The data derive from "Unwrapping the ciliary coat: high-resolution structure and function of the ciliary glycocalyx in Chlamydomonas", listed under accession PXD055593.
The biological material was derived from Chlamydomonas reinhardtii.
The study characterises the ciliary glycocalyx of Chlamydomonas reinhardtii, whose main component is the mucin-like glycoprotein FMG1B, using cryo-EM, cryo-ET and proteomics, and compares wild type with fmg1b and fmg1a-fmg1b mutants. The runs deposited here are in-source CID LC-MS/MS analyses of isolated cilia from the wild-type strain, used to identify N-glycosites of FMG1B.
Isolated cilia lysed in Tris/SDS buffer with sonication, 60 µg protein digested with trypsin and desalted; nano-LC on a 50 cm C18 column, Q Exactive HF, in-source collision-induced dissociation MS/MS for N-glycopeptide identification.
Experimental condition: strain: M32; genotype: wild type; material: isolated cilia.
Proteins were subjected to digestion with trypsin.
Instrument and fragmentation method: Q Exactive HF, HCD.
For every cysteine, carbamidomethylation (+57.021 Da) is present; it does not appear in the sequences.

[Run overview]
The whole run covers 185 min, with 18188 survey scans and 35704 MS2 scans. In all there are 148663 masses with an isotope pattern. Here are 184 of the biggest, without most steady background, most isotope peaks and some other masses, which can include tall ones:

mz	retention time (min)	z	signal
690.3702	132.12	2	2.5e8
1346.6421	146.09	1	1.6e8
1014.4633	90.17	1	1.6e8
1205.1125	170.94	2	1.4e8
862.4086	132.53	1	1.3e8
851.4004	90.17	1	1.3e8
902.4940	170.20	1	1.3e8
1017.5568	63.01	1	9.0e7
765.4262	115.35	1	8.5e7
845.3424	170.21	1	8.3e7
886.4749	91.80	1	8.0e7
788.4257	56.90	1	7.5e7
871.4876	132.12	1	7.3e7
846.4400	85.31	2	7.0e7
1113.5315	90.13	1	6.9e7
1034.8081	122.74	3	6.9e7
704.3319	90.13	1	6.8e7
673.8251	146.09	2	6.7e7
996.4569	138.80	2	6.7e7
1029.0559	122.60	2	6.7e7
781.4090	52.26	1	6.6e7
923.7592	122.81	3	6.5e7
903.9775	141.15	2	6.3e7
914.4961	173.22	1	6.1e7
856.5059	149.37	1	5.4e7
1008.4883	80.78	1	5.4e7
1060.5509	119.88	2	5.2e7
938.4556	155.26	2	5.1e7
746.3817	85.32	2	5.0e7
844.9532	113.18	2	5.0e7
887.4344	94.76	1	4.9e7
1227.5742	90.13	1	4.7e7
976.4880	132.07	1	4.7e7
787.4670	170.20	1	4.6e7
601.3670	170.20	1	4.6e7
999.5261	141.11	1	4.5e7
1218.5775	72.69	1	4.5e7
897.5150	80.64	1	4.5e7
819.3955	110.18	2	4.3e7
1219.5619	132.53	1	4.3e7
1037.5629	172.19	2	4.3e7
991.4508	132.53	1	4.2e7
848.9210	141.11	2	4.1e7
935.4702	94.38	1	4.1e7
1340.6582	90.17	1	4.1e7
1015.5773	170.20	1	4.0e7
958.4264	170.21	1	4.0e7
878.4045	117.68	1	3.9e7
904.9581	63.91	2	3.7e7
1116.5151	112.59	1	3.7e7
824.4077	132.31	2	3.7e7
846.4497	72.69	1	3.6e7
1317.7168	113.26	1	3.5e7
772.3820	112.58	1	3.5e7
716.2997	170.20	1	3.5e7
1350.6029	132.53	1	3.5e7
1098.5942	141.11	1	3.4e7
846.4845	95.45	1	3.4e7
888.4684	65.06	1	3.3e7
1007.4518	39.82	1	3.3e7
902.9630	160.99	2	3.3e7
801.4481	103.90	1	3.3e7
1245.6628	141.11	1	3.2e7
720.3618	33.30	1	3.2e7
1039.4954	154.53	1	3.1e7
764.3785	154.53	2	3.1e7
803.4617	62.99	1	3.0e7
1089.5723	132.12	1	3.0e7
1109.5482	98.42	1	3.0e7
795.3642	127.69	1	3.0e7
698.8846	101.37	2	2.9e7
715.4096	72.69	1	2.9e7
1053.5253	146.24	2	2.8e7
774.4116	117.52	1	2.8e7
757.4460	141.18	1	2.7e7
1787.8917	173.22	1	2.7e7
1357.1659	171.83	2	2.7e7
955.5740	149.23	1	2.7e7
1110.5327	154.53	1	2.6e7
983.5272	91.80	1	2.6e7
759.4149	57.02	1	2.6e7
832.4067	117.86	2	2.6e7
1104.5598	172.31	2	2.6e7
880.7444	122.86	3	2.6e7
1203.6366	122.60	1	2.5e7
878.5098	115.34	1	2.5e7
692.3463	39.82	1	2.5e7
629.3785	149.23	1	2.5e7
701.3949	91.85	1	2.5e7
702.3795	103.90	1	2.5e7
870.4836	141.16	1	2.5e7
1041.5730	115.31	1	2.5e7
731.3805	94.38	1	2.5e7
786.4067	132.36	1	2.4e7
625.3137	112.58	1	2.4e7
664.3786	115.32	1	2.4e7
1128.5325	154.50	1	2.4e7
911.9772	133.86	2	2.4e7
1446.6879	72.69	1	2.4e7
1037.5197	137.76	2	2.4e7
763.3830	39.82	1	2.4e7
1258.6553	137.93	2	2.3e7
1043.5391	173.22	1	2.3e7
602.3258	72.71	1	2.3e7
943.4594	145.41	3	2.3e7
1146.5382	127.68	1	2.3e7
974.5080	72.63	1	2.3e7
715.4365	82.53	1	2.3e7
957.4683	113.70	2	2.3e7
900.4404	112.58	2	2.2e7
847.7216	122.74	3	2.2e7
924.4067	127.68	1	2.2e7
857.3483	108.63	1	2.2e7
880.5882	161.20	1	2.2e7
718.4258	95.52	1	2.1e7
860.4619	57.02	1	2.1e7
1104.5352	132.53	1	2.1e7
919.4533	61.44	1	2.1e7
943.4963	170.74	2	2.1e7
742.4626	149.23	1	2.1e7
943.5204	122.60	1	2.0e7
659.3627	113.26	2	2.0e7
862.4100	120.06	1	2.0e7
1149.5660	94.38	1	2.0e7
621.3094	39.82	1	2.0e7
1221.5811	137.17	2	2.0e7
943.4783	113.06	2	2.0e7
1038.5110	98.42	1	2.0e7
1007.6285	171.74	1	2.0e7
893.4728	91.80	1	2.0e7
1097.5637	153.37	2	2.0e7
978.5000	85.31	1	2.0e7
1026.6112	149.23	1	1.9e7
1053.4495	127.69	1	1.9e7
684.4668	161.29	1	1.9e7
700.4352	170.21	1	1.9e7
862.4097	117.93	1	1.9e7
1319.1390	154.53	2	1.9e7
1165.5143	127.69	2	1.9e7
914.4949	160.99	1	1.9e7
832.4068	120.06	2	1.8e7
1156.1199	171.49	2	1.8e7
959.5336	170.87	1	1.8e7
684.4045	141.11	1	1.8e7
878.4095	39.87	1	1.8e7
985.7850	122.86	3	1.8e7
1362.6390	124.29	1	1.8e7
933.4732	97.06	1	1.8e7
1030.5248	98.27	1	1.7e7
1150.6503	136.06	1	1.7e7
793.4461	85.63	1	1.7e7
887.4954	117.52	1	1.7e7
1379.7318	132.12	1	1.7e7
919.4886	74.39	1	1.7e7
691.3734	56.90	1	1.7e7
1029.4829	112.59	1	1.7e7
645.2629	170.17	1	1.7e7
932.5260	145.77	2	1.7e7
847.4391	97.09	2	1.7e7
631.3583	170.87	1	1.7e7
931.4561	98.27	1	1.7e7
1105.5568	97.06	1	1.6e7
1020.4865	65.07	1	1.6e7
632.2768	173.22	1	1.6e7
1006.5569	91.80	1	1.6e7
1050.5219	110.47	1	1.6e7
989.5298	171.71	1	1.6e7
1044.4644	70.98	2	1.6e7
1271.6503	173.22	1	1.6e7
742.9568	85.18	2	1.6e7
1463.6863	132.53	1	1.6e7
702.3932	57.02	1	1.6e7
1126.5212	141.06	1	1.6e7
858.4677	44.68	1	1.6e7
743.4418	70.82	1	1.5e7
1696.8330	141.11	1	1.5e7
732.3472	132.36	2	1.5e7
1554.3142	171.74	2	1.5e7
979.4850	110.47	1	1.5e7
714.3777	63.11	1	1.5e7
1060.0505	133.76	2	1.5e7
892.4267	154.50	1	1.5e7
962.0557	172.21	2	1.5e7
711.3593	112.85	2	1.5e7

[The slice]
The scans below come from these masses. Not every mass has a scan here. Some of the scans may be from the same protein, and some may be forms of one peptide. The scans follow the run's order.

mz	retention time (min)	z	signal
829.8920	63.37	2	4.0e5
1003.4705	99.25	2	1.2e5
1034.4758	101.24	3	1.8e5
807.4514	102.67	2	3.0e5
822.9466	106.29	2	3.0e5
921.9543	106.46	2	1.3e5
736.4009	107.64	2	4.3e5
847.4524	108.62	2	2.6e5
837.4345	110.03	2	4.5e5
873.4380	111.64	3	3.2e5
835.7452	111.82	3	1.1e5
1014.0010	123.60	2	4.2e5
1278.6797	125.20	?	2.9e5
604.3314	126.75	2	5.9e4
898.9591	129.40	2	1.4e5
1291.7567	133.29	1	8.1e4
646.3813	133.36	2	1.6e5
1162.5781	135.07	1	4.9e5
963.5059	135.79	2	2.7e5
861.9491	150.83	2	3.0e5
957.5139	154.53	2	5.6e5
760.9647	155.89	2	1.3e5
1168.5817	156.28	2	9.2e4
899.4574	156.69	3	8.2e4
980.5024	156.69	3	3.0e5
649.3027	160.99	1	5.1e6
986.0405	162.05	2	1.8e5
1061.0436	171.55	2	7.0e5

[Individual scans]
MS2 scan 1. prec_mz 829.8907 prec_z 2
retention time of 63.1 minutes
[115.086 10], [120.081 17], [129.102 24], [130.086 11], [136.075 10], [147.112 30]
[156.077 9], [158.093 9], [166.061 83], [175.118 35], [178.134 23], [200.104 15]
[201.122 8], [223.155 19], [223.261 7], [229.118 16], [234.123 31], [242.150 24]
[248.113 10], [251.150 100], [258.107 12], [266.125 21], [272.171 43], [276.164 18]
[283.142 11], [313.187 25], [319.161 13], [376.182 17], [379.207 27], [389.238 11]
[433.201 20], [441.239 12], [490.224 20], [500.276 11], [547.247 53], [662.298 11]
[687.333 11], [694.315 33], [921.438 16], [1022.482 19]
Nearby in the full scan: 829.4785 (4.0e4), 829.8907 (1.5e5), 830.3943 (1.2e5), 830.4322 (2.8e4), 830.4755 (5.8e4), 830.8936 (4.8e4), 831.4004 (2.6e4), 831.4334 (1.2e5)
Suggested sequence: IHQEETGGLFGGGGGDK
Posterior probability: 99%
Other possibilities: -
Source protein: Ion transport domain-containing protein (CHLRE_10g434600v5, A0A2K3DA34)
Fragment matches:
120.081,imm(F)
129.102,y1-H2O
130.086,y1-NH3
147.112,y1
223.155,a2
251.150,b2
258.107,internal QE
266.125,internal HQ
319.161,y3
376.182,y4
379.207,b3
433.201,y5
490.224,y6
547.247,y7
662.298,b14-NH3(2+)
694.315,y8
921.438,y11
1022.482,y12

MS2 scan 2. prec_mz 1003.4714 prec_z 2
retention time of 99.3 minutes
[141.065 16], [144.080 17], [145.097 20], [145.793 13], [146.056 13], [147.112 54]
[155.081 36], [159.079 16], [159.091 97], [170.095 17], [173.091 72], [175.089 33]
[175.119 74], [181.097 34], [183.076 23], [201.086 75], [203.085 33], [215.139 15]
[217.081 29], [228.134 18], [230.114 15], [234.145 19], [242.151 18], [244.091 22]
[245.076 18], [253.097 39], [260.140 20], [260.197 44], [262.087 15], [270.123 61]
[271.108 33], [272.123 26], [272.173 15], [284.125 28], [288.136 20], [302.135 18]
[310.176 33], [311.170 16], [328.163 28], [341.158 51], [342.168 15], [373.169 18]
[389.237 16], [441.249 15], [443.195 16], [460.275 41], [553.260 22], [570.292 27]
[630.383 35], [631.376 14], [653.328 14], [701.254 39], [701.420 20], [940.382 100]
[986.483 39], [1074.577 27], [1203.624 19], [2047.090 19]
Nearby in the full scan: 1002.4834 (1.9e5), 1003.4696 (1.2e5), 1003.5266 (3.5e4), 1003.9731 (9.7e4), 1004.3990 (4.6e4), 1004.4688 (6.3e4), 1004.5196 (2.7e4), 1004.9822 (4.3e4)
Suggested sequence: WTAEAEDEGSQTAGLAELK
Posterior probability: 99%
Other possibilities: -
Source protein: Deleted in lung and esophageal cancer protein 1 Ig-like domain-containing protein (CHLRE_06g296850v5, A0A2K3DQM4)
Fragment matches:
147.112,y1
159.091,imm(W)
230.114,internal TAG
242.151,internal AGL
260.140,a2
260.197,y2
270.123,b2-H2O
272.123,internal AEA
284.125,internal TAE-H2O
288.136,b2
302.135,internal TAE
341.158,b3-H2O
373.169,internal TAEA
389.237,y3
460.275,y4
630.383,y6
701.420,y7
1074.577,y11
1203.624,y12

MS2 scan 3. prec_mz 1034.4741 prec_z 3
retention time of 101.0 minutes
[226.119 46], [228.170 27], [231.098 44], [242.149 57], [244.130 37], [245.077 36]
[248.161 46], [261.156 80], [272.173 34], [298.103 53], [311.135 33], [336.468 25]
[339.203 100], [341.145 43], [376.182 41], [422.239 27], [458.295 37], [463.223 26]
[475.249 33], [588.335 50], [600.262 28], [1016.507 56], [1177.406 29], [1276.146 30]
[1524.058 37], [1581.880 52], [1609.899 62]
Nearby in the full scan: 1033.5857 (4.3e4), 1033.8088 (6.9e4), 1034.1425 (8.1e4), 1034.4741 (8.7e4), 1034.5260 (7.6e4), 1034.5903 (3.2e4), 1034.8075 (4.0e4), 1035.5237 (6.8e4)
Suggested sequence: AN(deam)EPLQTEAQYDEEQDDEGHVLLVDNK isolated at M+1
Posterior probability: 30%
Other possibilities: ANEPLQTEAQYDEEQDDEGHVLLVDNK isolated at M+2 (prob. 20%)
The 1 Da shift has two readings: isotope or deamidation.
Source protein: Deleted in lung and esophageal cancer protein 1 Ig-like domain-containing protein (CHLRE_06g296850v5, A0A2K3DQM4), if the peptide is right
Fragment matches for the first candidate:
244.130,y2-NH3
261.156,y2
298.103,b3-H2O
339.203,internal PLQ
376.182,y3
475.249,y4
588.335,y5

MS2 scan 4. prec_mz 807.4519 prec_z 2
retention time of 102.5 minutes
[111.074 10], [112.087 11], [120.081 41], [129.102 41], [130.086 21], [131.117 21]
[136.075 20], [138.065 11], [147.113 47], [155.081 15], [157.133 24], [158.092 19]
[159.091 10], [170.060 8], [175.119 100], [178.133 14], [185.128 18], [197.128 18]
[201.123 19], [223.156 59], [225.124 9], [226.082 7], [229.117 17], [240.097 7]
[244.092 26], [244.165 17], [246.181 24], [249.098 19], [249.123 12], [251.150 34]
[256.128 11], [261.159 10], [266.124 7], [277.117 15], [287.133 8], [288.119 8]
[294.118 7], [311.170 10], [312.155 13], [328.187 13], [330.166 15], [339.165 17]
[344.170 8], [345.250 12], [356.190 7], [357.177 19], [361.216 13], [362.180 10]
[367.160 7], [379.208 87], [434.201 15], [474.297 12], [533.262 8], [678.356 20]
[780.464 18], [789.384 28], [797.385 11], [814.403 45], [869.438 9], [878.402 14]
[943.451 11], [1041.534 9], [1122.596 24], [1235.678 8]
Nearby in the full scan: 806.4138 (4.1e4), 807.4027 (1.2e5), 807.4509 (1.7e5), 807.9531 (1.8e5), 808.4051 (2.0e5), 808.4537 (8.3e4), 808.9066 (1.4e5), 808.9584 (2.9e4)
Suggested sequence: LQHIFETATVEVVK
Posterior probability: 99%
Other possibilities: -
Source protein: Radial spoke protein 14 (RSP14, A8HNV0)
Fragment matches:
120.081,imm(F)
129.102,y1-H2O
130.086,y1-NH3
147.113,y1
225.124,b2-NH3
246.181,y2
312.155,internal TVE-H2O
328.187,internal VEV
330.166,internal TVE
345.250,y3
362.180,b3-NH3
379.208,b3
474.297,y4
678.356,y12-NH3(2+)
869.438,b7
1041.534,b9
1122.596,y10
1235.678,y11

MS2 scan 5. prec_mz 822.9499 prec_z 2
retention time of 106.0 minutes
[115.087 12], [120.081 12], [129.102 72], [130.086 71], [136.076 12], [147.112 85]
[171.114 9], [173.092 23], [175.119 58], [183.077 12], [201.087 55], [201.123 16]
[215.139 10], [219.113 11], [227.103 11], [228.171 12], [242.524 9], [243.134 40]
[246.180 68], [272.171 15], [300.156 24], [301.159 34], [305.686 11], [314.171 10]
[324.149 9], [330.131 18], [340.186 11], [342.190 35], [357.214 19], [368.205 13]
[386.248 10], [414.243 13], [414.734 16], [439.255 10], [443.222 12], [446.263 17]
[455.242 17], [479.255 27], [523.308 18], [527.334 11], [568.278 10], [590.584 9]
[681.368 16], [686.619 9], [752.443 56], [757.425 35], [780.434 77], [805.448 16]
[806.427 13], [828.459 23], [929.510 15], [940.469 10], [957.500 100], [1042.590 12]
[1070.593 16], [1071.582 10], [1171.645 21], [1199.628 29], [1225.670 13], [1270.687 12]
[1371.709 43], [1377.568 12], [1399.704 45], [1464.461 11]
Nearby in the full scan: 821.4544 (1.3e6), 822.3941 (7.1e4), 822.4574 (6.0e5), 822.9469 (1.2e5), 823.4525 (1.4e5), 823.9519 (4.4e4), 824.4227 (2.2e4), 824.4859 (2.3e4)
Suggested sequence: RGSILTEAELEAEVK
Posterior probability: 99%
Other possibilities: -
Source protein: Ion transport domain-containing protein (CHLRE_10g434600v5, A0A2K3DA34)
Fragment matches:
129.102,y1-H2O
130.086,y1-NH3
147.112,y1
173.092,internal EA-CO
183.077,internal EA-H2O
201.087,internal EA
201.123,internal SI
215.139,internal LT
228.171,y2-H2O
243.134,internal EL
246.180,y2
300.156,internal AEV
301.159,b3
314.171,internal AEL
330.131,internal EAE
357.214,y3-H2O
414.243,b4
414.734,b8(2+)
446.263,y4
479.255,b9(2+)
527.334,b5
757.425,b7
828.459,b8
929.510,a9
940.469,b9-NH3
957.500,b9
1042.590,a10
1070.593,b10
1199.628,b11
1270.687,b12
1371.709,a13
1399.704,b13

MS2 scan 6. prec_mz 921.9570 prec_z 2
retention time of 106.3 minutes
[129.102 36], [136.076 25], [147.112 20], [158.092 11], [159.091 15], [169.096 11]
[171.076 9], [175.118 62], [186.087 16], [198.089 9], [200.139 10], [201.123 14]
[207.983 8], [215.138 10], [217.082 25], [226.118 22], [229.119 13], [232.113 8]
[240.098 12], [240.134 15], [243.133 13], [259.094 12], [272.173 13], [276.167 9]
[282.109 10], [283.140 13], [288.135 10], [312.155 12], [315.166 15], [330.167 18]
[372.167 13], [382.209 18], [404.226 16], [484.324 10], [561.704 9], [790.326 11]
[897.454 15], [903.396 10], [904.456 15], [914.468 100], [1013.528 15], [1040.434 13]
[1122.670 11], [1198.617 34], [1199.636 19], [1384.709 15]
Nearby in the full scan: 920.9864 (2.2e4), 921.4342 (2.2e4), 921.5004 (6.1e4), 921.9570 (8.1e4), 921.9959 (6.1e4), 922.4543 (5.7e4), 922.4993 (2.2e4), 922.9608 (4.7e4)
Suggested sequence: TDLEWGQVPQGVEQTR
Posterior probability: 99%
Other possibilities: -
Source protein: Deleted in lung and esophageal cancer protein 1 Ig-like domain-containing protein (CHLRE_06g296850v5, A0A2K3DQM4)
Fragment matches:
158.092,y1-NH3
159.091,imm(W)
175.118,y1
186.087,internal GQ
201.123,internal DL-CO
215.138,internal LE-CO
217.082,b2
226.118,internal PQ
229.119,internal DL
243.133,internal LE
276.167,y2
283.140,internal PQG
312.155,b3-H2O
330.167,b3
372.167,internal WGQ
382.209,internal GQVP
404.226,y3
914.468,y8
1013.528,y9
1198.617,y11
1384.709,y12

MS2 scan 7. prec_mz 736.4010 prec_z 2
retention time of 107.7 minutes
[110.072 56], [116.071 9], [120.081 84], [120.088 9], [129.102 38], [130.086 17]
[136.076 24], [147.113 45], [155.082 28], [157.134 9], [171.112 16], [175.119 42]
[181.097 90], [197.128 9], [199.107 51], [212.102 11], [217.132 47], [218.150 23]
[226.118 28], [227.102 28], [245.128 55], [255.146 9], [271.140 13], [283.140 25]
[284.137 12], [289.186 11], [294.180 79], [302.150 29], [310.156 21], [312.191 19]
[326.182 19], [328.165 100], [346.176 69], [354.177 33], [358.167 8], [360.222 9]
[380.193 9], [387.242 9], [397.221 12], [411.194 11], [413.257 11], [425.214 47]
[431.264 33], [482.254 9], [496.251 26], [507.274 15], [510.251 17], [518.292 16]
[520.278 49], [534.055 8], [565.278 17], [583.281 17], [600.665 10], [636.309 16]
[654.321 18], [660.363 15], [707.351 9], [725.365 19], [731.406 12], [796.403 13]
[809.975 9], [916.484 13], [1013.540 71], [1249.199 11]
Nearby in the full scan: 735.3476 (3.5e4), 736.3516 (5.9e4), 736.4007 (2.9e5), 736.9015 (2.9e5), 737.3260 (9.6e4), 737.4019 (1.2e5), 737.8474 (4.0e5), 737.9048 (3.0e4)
Suggested sequence: FPTLPGAGAAASAAAAK
Posterior probability: 99%
Other possibilities: -
Source protein: Deleted in lung and esophageal cancer protein 1 Ig-like domain-containing protein (CHLRE_06g296850v5, A0A2K3DQM4)
Fragment matches:
120.081,imm(F)
129.102,y1-H2O
130.086,y1-NH3
147.113,y1
217.132,a2
218.150,y2
226.118,internal PGA
245.128,b2
271.140,internal AGAA
283.140,internal PGAG
289.186,y3
294.180,internal PTL-H2O
312.191,internal PTL
328.165,b3-H2O
346.176,b3
354.177,internal PGAGA
360.222,y4
425.214,internal PGAGAA
431.264,y5
507.274,y13(2+)
518.292,y6
660.363,y8
731.406,y9
916.484,y12
1013.540,y13

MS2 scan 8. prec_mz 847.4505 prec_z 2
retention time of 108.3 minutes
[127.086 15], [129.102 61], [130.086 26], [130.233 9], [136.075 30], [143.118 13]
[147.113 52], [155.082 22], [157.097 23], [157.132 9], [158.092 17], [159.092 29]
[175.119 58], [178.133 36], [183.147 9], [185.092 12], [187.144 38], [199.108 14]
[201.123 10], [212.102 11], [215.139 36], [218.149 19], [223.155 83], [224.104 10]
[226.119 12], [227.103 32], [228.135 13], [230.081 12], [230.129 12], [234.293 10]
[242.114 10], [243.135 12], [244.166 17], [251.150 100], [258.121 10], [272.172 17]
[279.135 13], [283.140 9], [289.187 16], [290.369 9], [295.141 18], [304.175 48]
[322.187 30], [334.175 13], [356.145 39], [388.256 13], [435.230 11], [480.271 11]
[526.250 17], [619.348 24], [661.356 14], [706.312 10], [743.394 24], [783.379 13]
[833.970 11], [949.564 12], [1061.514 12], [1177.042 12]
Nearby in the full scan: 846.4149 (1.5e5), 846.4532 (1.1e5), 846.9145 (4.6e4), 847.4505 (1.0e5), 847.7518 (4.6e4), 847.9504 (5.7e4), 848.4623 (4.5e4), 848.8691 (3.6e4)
Suggested sequence: HLAWQTLTPEEVAAK
Posterior probability: 99%
Other possibilities: -
Source protein: Deleted in lung and esophageal cancer protein 1 Ig-like domain-containing protein (CHLRE_06g296850v5, A0A2K3DQM4)
Fragment matches:
129.102,y1-H2O
130.086,y1-NH3
147.113,y1
159.092,imm(W)
201.123,y2-NH3
218.149,y2
223.155,a2
251.150,b2
289.187,y3
304.175,b3-H2O
322.187,b3
356.145,internal PEE
388.256,y4
526.250,internal PEEVA
743.394,y7

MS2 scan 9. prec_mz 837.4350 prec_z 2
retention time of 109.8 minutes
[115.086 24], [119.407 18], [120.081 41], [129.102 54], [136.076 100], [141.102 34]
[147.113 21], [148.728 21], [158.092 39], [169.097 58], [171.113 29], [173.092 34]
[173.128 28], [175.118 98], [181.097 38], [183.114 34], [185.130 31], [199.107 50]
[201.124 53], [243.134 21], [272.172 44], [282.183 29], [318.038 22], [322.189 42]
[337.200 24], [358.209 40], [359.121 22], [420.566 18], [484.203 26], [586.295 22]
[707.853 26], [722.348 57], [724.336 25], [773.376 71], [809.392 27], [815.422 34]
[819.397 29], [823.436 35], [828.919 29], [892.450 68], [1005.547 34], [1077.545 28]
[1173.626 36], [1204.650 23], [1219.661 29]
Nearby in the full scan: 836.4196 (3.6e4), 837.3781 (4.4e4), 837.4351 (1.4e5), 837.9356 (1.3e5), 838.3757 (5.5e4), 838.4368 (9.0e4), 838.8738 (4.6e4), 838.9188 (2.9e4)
Suggested sequence: ATVDNPAIAVSPSEFR
Posterior probability: 90%
Other possibilities: -
Source protein: Deleted in lung and esophageal cancer protein 1 Ig-like domain-containing protein (CHLRE_06g296850v5, A0A2K3DQM4)
Fragment matches:
120.081,imm(F)
158.092,y1-NH3
173.092,b2
175.118,y1
282.183,internal PAI
322.189,y2
484.203,b5-NH3
722.348,y6
828.919,precursor-NH3(2+)
892.450,y8
1005.547,y9
1173.626,y11

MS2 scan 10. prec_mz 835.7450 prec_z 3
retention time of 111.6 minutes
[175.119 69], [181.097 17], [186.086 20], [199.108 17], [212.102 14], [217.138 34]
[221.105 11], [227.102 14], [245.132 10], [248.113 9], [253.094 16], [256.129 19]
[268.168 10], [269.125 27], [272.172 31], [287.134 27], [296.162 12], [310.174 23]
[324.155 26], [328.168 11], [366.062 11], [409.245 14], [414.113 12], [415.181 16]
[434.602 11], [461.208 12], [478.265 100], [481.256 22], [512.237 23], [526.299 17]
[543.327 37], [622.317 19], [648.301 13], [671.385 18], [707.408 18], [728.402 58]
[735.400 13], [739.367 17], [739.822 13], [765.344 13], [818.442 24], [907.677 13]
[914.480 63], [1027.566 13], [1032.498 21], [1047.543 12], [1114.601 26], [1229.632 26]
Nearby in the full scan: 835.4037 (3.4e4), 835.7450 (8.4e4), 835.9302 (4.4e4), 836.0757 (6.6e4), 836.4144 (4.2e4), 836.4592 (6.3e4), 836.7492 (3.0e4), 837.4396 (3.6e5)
Suggested sequence: PPTTDVGAGGTGQHDSLWGGAPGTLR
Posterior probability: 90%
Other possibilities: -
Source protein: Deleted in lung and esophageal cancer protein 1 Ig-like domain-containing protein (CHLRE_06g296850v5, A0A2K3DQM4)
Fragment matches:
175.119,y1
186.086,internal GAG
256.129,internal PGT
268.168,a3
269.125,internal TGQ-H2O
287.134,internal TGQ
296.162,b3
415.181,internal PTTD
512.237,b5
526.299,y5-NH3
543.327,y5
671.385,y7
728.402,y8
739.367,b8
739.822,b16(2+)
914.480,y9
1027.566,y10
1114.601,y11
1229.632,y12

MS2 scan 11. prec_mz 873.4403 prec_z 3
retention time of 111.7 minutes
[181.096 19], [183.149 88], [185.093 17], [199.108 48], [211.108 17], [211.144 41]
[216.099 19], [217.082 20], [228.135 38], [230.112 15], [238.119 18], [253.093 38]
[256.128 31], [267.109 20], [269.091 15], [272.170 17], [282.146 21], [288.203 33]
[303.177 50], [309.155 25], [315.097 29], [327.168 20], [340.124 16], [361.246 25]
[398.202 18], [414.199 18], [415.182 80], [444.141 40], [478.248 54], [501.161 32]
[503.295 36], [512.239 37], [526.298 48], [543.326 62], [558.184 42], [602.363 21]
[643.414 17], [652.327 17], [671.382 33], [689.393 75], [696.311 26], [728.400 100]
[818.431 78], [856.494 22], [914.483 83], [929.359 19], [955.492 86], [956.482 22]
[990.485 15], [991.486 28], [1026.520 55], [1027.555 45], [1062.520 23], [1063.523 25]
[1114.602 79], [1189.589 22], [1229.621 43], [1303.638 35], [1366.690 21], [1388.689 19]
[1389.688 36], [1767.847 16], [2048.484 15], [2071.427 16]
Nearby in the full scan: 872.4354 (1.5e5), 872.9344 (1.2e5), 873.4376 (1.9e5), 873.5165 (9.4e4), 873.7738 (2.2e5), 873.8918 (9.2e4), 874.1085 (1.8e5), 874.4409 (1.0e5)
Against scan 10, this peptide measures about 113.09 Da heavier. The peaks in common include that scan's y5, y7, y8, y9, y10, y11 and y12. Shifted by that mass: that scan's y1 to 288.203 (y2 here).
Suggested sequence: LPPTTDVGAGGTGQHDSLWGGAPGTLR
Posterior probability: 90%
Other possibilities: -
Source protein: Deleted in lung and esophageal cancer protein 1 Ig-like domain-containing protein (CHLRE_06g296850v5, A0A2K3DQM4)
Fragment matches:
183.149,a2
211.144,b2
216.099,internal GGT
228.135,internal VGA
238.119,internal PGT-H2O
256.128,internal PGT
272.170,y5(2+)
288.203,y2
327.168,internal APGT
340.124,internal HDS
415.182,internal PTTD
512.239,internal PPTTD
526.298,y5-NH3
543.326,y5
671.382,y7
728.400,y8
914.483,y9
1027.555,y10
1114.602,y11
1229.621,y12
1366.690,y13
1389.688,b15

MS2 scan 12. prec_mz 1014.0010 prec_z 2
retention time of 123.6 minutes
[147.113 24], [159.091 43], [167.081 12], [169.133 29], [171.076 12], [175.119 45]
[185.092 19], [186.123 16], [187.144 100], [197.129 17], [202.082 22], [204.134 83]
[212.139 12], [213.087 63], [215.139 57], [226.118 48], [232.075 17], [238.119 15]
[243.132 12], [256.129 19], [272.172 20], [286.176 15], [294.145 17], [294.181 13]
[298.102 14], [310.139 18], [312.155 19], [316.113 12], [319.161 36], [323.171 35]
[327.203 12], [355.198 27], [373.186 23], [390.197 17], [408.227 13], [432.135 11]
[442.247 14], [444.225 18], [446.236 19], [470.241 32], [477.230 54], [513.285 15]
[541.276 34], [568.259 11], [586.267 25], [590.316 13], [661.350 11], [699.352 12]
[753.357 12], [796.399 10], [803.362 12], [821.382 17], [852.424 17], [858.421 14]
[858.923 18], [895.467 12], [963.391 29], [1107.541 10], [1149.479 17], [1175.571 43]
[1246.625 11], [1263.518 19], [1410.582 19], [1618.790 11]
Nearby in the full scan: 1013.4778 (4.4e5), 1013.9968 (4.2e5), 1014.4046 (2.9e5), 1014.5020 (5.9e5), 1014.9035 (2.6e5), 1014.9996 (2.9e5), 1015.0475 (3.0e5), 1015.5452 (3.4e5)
Suggested sequence: VPDPPQFAPSAVCAISADGK
Posterior probability: 99%
Other possibilities: -
Source protein: Ion transport domain-containing protein (CHLRE_10g434600v5, A0A2K3DA34)
Fragment matches:
147.113,y1
169.133,a2
186.123,y2-H2O
197.129,b2
204.134,y2
238.119,internal APS-H2O
256.129,internal APS
294.145,b3-H2O
310.139,internal PDP
312.155,b3
319.161,y3
323.171,internal PPQ
355.198,internal PSAV
373.186,internal PQF
390.197,y4
444.225,internal PQFA
470.241,internal PPQF
477.230,y5
541.276,internal PPQFA
586.267,internal PSAVCA
590.316,y6
661.350,y7
821.382,y8
852.424,b8
858.421,y17(2+)
858.923,y17(2+) 13C
1107.541,b11
1175.571,y12
1618.790,y16

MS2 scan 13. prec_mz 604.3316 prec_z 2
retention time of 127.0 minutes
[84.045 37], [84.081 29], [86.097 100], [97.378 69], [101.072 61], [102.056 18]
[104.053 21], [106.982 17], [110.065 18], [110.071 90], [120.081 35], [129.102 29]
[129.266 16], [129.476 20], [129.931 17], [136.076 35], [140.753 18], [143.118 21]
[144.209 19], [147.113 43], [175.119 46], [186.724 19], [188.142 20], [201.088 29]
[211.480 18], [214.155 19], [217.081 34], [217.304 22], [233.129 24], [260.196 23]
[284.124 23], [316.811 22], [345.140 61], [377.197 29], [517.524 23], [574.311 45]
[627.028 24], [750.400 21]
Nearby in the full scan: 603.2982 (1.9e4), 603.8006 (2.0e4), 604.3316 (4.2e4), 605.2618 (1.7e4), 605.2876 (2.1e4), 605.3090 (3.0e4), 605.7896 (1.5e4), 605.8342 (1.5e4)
Suggested sequence: no peptide assigned

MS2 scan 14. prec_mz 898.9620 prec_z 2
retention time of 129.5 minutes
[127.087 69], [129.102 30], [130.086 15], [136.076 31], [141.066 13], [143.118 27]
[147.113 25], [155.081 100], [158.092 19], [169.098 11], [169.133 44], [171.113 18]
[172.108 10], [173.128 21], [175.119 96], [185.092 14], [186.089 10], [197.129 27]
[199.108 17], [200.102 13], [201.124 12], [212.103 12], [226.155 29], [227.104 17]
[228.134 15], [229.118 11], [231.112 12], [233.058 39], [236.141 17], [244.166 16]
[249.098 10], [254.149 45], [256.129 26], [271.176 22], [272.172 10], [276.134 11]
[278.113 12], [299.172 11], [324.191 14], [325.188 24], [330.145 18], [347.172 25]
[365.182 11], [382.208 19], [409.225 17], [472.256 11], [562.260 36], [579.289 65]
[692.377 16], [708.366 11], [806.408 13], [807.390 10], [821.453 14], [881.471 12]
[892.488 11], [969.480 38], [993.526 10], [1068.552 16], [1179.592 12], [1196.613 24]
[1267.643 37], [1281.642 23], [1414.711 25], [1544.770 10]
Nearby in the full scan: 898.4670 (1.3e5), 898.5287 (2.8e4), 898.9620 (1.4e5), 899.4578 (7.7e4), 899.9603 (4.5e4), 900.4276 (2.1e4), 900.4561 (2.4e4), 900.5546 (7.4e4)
Suggested sequence: GPVQFAQVYNLPSYGR isolated at M+1
Posterior probability: 99%
Other possibilities: -
Source protein: Ion transport domain-containing protein (CHLRE_10g434600v5, A0A2K3DA34)
Fragment matches:
127.087,a2
136.076,imm(Y)
155.081,b2
158.092,y1-NH3
169.133,internal PV-CO
172.108,internal AQ-CO
175.119,y1
185.092,internal PS
197.129,internal PV
200.102,internal AQ
226.155,a3
228.134,internal VQ
236.141,b3-H2O
254.149,b3
276.134,internal QF
278.113,internal YN
299.172,internal AQV
325.188,internal PVQ
347.172,internal QFA
365.182,b4-NH3
382.208,b4
472.256,internal PVQF
562.260,y5-NH3
579.289,y5
692.377,y6
806.408,y7
969.480,y8
1068.552,y9
1196.613,y10
1267.643,y11
1414.711,y12

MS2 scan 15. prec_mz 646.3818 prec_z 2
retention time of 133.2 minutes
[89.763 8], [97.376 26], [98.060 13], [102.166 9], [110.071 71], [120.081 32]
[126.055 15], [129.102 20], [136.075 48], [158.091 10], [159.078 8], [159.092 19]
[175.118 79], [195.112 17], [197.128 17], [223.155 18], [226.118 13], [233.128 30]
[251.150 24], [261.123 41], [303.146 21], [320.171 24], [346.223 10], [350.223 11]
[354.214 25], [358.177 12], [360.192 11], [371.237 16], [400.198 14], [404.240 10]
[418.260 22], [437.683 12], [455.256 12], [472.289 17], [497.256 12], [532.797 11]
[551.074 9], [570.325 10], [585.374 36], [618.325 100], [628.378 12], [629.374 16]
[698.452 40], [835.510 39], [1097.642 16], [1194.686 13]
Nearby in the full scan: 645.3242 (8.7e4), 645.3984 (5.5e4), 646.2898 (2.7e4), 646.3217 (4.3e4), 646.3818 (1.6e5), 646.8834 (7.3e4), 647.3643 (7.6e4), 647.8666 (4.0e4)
Suggested sequence: PPYVHLLTPVR
Posterior probability: 99%
Other possibilities: -
Source protein: Ion transport domain-containing protein (CHLRE_10g434600v5, A0A2K3DA34)
Fragment matches:
110.071,imm(H)
136.075,imm(Y)
158.091,y1-NH3
175.118,y1
195.112,b2
197.128,internal PV
223.155,internal HL-CO
233.128,internal PY-CO
251.150,internal HL
261.123,internal PY
354.214,y3-NH3
358.177,b3
360.192,internal PYV
371.237,y3
400.198,internal YVH
418.260,y7(2+)
455.256,y4-NH3
472.289,y4
585.374,y5
698.452,y6
835.510,y7
1097.642,y9
1194.686,y10

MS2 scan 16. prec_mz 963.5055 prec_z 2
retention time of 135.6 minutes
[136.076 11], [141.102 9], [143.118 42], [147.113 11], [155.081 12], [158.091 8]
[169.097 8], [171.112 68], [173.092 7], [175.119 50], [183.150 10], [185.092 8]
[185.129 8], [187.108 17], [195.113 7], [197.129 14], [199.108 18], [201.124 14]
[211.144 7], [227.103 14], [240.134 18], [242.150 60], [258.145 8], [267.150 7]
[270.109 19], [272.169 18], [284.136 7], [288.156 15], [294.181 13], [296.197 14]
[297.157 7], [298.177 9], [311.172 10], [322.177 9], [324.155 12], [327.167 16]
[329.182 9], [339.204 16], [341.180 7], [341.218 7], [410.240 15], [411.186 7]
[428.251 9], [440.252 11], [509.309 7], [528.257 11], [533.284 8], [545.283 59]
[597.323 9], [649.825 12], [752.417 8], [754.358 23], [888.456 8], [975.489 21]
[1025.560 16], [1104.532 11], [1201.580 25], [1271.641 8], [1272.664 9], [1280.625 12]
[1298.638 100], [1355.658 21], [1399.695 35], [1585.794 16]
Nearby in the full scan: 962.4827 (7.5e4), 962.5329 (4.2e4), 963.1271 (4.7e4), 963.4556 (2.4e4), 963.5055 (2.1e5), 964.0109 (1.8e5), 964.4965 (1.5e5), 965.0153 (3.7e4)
Suggested sequence: GLAVSVTPPESTLEPWSR
Posterior probability: 99%
Other possibilities: -
Source protein: Deleted in lung and esophageal cancer protein 1 Ig-like domain-containing protein (CHLRE_06g296850v5, A0A2K3DQM4)
Fragment matches:
143.118,a2
158.091,y1-NH3
169.097,internal VS-H2O
171.112,b2
175.119,y1
185.129,internal LA
187.108,internal VS
195.113,internal PP
199.108,internal TP
201.124,internal VT
227.103,internal PE
240.134,internal AVS-H2O
242.150,b3
258.145,internal AVS
288.156,internal SVT
298.177,internal VTP
324.155,internal PPE
341.218,b4
410.240,b5-H2O
411.186,internal PPES
428.251,b5
509.309,b6-H2O
528.257,y4-NH3
545.283,y4
649.825,y11(2+)
888.456,y7
975.489,y8
1104.532,y9
1201.580,y10
1280.625,y11-H2O
1298.638,y11
1399.695,y12
1585.794,y14

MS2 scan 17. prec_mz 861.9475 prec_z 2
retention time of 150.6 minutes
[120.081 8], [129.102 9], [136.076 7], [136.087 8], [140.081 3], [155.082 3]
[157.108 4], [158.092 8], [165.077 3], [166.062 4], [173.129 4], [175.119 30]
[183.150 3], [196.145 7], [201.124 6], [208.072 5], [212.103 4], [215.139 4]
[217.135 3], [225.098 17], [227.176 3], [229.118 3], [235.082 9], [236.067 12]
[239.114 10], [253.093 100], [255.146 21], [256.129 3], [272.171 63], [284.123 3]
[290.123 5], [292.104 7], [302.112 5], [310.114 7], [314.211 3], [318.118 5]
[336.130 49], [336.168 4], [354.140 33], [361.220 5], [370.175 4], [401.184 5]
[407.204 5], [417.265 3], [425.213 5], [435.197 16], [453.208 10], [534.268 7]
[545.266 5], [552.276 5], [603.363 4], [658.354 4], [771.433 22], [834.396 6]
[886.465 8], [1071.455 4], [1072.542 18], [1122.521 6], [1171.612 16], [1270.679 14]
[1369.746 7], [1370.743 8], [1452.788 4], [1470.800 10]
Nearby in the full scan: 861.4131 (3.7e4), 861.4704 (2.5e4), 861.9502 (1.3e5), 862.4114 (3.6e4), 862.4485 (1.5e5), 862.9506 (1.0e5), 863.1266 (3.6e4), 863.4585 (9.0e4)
Suggested sequence: DHTVVVWDLLSGEPR
Posterior probability: 99%
Other possibilities: -
Source protein: Ion transport domain-containing protein (CHLRE_10g434600v5, A0A2K3DA34)
Fragment matches:
157.108,y1-H2O
158.092,y1-NH3
173.129,internal TV-CO
175.119,y1
201.124,internal TV
225.098,a2
227.176,internal LL
229.118,internal DL
235.082,b2-H2O
239.114,internal HT
253.093,b2
255.146,y2-NH3
272.171,y2
284.123,internal GEP
302.112,internal WD
336.130,b3-H2O
354.140,b3
401.184,internal VWD
425.213,a4
435.197,b4-H2O
453.208,b4
534.268,b5-H2O
545.266,y5
552.276,b5
658.354,y6
771.433,y7
886.465,y8
1072.542,y9
1171.612,y10
1270.679,y11
1369.746,y12
1370.743,y12 13C
1452.788,y13-H2O
1470.800,y13

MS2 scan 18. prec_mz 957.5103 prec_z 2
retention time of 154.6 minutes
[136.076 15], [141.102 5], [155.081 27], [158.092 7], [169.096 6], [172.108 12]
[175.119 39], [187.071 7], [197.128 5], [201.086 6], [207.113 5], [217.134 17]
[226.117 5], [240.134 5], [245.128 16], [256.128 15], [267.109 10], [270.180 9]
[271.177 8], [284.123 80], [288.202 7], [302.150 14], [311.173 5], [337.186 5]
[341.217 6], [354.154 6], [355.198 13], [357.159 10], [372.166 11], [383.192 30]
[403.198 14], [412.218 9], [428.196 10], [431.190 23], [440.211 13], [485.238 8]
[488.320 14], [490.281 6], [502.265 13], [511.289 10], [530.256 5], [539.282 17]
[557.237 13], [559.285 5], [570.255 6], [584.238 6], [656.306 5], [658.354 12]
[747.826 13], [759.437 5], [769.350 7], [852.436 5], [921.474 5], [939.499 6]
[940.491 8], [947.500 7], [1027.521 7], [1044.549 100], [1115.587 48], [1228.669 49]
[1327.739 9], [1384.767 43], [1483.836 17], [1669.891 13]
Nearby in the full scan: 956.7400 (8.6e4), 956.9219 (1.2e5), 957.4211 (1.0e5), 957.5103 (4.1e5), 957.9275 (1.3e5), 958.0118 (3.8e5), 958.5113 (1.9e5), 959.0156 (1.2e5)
Suggested sequence: FPGEVGVLAPGMAAEVTLR
Posterior probability: 99%
Other possibilities: -
Source protein: Deleted in lung and esophageal cancer protein 1 Ig-like domain-containing protein (CHLRE_06g296850v5, A0A2K3DQM4)
Fragment matches:
141.102,internal AP-CO
155.081,internal PG
158.092,y1-NH3
169.096,internal AP
175.119,y1
187.071,internal GE
201.086,internal AE
217.134,a2
226.117,internal APG
245.128,b2
270.180,internal GVL
271.177,y2-NH3
284.123,internal PGE
288.202,y2
302.150,b3
341.217,internal GVLA
357.159,internal APGM
383.192,internal PGEV
403.198,a4
428.196,internal PGMAA
431.190,b4
440.211,internal PGEVG
488.320,y4
502.265,a5
530.256,b5
539.282,internal PGEVGV
557.237,internal PGMAAE
759.437,y7
947.500,y9
1027.521,y10-NH3
1044.549,y10
1115.587,y11
1228.669,y12
1327.739,y13
1384.767,y14
1483.836,y15
1669.891,y17

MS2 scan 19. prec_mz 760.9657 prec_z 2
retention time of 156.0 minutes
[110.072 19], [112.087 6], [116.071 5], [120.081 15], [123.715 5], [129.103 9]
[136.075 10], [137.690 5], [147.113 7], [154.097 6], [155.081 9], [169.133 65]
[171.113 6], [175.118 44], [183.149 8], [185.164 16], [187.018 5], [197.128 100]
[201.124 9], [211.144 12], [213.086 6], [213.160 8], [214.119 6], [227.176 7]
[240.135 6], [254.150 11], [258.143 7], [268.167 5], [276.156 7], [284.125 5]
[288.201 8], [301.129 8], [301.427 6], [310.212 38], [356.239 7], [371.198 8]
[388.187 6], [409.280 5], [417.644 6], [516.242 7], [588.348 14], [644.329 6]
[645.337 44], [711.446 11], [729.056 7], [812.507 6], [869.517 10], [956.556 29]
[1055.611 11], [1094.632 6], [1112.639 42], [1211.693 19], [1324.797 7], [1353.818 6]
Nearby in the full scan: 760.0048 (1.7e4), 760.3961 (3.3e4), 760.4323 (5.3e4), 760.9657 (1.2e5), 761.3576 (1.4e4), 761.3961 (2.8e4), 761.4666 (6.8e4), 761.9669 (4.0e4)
Suggested sequence: PVLVGVSGTPLVVQR
Posterior probability: 99%
Other possibilities: -
Source protein: Deleted in lung and esophageal cancer protein 1 Ig-like domain-containing protein (CHLRE_06g296850v5, A0A2K3DQM4)
Fragment matches:
112.087,imm(R-NH3)
169.133,a2
175.118,y1
183.149,internal PL-CO
185.164,internal VL-CO
197.128,b2
211.144,internal PL
213.160,internal VL
310.212,b3
409.280,b4
711.446,y6
812.507,y7
869.517,y8
956.556,y9
1055.611,y10
1094.632,y11-H2O
1112.639,y11
1211.693,y12
1324.797,y13

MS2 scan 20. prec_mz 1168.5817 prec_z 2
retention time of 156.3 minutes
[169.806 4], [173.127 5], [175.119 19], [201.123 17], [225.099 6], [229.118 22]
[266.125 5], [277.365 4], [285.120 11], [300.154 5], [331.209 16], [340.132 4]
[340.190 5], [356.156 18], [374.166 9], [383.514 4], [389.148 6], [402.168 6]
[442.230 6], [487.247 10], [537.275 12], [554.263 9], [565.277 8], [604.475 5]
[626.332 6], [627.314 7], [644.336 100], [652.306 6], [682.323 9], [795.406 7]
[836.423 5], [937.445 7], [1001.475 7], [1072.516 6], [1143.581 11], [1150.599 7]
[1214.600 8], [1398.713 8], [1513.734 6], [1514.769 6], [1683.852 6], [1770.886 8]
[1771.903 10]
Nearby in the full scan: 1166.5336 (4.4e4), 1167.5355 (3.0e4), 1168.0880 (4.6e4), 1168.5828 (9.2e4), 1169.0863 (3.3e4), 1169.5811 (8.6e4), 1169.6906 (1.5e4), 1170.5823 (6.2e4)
Suggested sequence: DLAQHSGLDALAAALEDPSEGVR isolated at M+1
Posterior probability: 99%
Other possibilities: -
Source protein: Radial spoke protein 14 (RSP14, A8HNV0)
Fragment matches:
175.119,y1
201.123,a2
225.099,internal HS
229.118,b2
266.125,internal QH
300.154,b3
331.209,y3
537.275,a5
565.277,b5
626.332,y6-H2O
627.314,y6-NH3
644.336,y6
652.306,b6
937.445,b9
1001.475,y9
1072.516,y10
1143.581,y11
1214.600,y12
1398.713,y14
1513.734,y15
1683.852,y17
1770.886,y18
1771.903,y18 13C

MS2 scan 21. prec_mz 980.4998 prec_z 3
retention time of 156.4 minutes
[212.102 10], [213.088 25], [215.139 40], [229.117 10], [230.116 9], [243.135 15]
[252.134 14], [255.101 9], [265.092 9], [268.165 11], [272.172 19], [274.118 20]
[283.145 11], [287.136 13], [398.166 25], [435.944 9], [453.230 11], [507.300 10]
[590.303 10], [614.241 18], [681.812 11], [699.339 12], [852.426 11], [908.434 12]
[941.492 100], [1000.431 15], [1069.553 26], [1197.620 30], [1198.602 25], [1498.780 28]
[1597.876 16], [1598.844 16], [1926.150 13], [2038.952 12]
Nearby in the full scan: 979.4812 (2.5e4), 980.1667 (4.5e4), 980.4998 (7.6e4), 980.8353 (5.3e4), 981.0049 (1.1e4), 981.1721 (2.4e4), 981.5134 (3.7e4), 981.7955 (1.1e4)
Suggested sequence: LEPDGQTDLSWVVTSIQQPGSHAAFVR isolated at M+1
Posterior probability: 60%
Other possibilities: -
Source protein: Deleted in lung and esophageal cancer protein 1 Ig-like domain-containing protein (CHLRE_06g296850v5, A0A2K3DQM4), if the peptide is right
Fragment matches:
212.102,internal QT-H2O
213.088,internal PD
215.139,a2
229.117,internal DL
230.116,internal QT
243.135,b2
274.118,internal SW
287.136,internal GQT
398.166,internal PDGQ
590.303,y11-H2O(2+)
614.241,internal PDGQTD
941.492,y9
1069.553,y10
1197.620,y11
1498.780,y14
1597.876,y15

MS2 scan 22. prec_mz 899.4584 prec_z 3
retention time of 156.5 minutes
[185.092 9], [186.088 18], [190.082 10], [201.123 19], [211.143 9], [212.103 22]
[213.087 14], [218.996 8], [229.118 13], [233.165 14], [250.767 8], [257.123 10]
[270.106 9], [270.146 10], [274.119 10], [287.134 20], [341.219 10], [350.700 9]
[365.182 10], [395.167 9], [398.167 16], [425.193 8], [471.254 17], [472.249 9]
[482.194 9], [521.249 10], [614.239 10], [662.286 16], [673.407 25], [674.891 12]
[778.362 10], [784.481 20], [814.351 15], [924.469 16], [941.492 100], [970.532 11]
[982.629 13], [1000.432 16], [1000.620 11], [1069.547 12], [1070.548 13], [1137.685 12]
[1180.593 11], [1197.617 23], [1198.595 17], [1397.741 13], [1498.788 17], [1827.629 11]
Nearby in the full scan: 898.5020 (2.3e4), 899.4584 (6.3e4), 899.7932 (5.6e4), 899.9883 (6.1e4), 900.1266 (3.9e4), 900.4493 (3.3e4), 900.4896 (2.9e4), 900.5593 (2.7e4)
Suggested sequence: PDGQTDLSWVVTSIQQPGSHAAFVR
Posterior probability: 99%
Other possibilities: -
Source protein: Deleted in lung and esophageal cancer protein 1 Ig-like domain-containing protein (CHLRE_06g296850v5, A0A2K3DQM4)
Fragment matches:
185.092,a2
186.088,internal GQ
201.123,internal LS
213.087,b2
229.118,internal DL
257.123,internal QQ
270.106,b3
274.119,internal SW
287.134,internal GQT
350.700,y6(2+)
398.167,b4
471.254,y9(2+)
482.194,b5-NH3
521.249,internal PGSHAA
614.239,b6
814.351,b8
924.469,y9-NH3
941.492,y9
1000.432,b9
1069.547,y10
1070.548,y10 13C
1180.593,y11-NH3
1197.617,y11
1198.595,b11
1397.741,y13
1498.788,y14

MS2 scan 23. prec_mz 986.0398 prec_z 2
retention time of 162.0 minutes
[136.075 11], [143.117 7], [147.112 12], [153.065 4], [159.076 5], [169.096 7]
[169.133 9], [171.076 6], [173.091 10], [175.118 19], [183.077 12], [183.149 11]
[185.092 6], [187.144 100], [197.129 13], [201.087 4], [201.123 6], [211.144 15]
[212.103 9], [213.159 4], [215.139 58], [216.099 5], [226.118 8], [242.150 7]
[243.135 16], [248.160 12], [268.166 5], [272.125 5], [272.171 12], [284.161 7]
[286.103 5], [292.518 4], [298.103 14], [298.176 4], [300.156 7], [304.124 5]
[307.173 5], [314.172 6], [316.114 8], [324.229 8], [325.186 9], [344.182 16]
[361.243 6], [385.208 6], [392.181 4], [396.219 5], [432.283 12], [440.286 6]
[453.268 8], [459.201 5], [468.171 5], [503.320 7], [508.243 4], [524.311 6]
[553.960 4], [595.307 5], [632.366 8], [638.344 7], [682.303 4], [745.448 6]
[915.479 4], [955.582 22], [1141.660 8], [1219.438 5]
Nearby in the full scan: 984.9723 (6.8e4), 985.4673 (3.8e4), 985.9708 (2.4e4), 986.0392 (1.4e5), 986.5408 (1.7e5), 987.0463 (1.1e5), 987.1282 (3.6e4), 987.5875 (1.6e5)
Suggested sequence: TLEADSTLANPLLEAALTK
Posterior probability: 99%
Other possibilities: -
Source protein: Uncharacterized protein (CHLRE_17g728150v5, A8J6T1)
Fragment matches:
147.112,y1
173.091,internal EA-CO
183.077,internal EA-H2O
183.149,internal PL-CO
187.144,a2
197.129,b2-H2O
201.087,internal EA
211.144,internal PL
212.103,internal NP
215.139,b2
243.135,internal LE
248.160,y2
272.125,internal EAA
298.103,internal EAD-H2O
314.172,internal LEA
316.114,internal EAD
324.229,internal PLL
325.186,internal NPL
344.182,b3
361.243,y3
385.208,internal LEAA
432.283,y4
453.268,internal PLLE
503.320,y5
524.311,internal PLLEA
632.366,y6
745.448,y7
955.582,y9

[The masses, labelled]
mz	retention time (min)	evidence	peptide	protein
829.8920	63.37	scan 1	IHQEETGGLFGGGGGDK	Ion transport domain-containing protein (A0A2K3DA34)
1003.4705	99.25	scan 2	WTAEAEDEGSQTAGLAELK	Deleted in lung and esophageal cancer protein 1 Ig-like domain-containing protein (A0A2K3DQM4)
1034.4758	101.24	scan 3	AN(deam)EPLQTEAQYDEEQDDEGHVLLVDNK isolated at M+1 (only a guess)	Deleted in lung and esophageal cancer protein 1 Ig-like domain-containing protein (A0A2K3DQM4), if the peptide is right
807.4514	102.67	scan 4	LQHIFETATVEVVK	RSP14
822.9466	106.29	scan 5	RGSILTEAELEAEVK	Ion transport domain-containing protein (A0A2K3DA34)
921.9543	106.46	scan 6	TDLEWGQVPQGVEQTR	Deleted in lung and esophageal cancer protein 1 Ig-like domain-containing protein (A0A2K3DQM4)
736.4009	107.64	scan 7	FPTLPGAGAAASAAAAK	Deleted in lung and esophageal cancer protein 1 Ig-like domain-containing protein (A0A2K3DQM4)
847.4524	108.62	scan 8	HLAWQTLTPEEVAAK	Deleted in lung and esophageal cancer protein 1 Ig-like domain-containing protein (A0A2K3DQM4)
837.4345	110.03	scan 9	ATVDNPAIAVSPSEFR	Deleted in lung and esophageal cancer protein 1 Ig-like domain-containing protein (A0A2K3DQM4)
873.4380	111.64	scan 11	LPPTTDVGAGGTGQHDSLWGGAPGTLR	Deleted in lung and esophageal cancer protein 1 Ig-like domain-containing protein (A0A2K3DQM4)
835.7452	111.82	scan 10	PPTTDVGAGGTGQHDSLWGGAPGTLR	Deleted in lung and esophageal cancer protein 1 Ig-like domain-containing protein (A0A2K3DQM4)
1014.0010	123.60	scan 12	VPDPPQFAPSAVCAISADGK	Ion transport domain-containing protein (A0A2K3DA34)
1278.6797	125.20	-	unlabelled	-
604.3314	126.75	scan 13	unlabelled	-
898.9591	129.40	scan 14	GPVQFAQVYNLPSYGR isolated at M+1	Ion transport domain-containing protein (A0A2K3DA34)
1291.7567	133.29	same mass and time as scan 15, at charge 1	PPYVHLLTPVR	Ion transport domain-containing protein (A0A2K3DA34)
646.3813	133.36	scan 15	PPYVHLLTPVR	Ion transport domain-containing protein (A0A2K3DA34)
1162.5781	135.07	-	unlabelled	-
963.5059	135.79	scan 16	GLAVSVTPPESTLEPWSR	Deleted in lung and esophageal cancer protein 1 Ig-like domain-containing protein (A0A2K3DQM4)
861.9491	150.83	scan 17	DHTVVVWDLLSGEPR	Ion transport domain-containing protein (A0A2K3DA34)
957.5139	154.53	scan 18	FPGEVGVLAPGMAAEVTLR	Deleted in lung and esophageal cancer protein 1 Ig-like domain-containing protein (A0A2K3DQM4)
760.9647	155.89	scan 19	PVLVGVSGTPLVVQR	Deleted in lung and esophageal cancer protein 1 Ig-like domain-containing protein (A0A2K3DQM4)
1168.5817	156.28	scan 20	DLAQHSGLDALAAALEDPSEGVR isolated at M+1	RSP14
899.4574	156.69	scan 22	PDGQTDLSWVVTSIQQPGSHAAFVR	Deleted in lung and esophageal cancer protein 1 Ig-like domain-containing protein (A0A2K3DQM4)
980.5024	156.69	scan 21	LEPDGQTDLSWVVTSIQQPGSHAAFVR isolated at M+1 (uncertain)	Deleted in lung and esophageal cancer protein 1 Ig-like domain-containing protein (A0A2K3DQM4), if the peptide is right
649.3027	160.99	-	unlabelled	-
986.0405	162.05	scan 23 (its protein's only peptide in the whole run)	TLEADSTLANPLLEAALTK	Uncharacterized protein (A8J6T1) (rests on one peptide)
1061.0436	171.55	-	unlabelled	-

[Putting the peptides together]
- Scans 1, 5, 12, 14, 15 and 17: 6 peptides of Ion transport domain-containing protein (CHLRE_10g434600v5, A0A2K3DA34). These scans cover residues 49-68, 180-195, 204-218, 1112-1128, 1679-1689 and 1833-1847 of its 1857 residues.
- Scans 2, 6, 7, 8, 9, 10, 11, 16, 18, 19 and 22: 11 peptides of Deleted in lung and esophageal cancer protein 1 Ig-like domain-containing protein (CHLRE_06g296850v5, A0A2K3DQM4). These scans cover residues 189-203, 342-360, 827-842, 1156-1174, 1537-1554, 1586-1600, 1615-1630, 1660-1686, 1821-1845 and 2027-2043 of its 2215 residues. Scans 3 and 21 may belong here too.
- Scans 4 and 20: 2 peptides of Radial spoke protein 14 (RSP14, A8HNV0). These scans cover residues 116-138 and 345-358 of its 387 residues.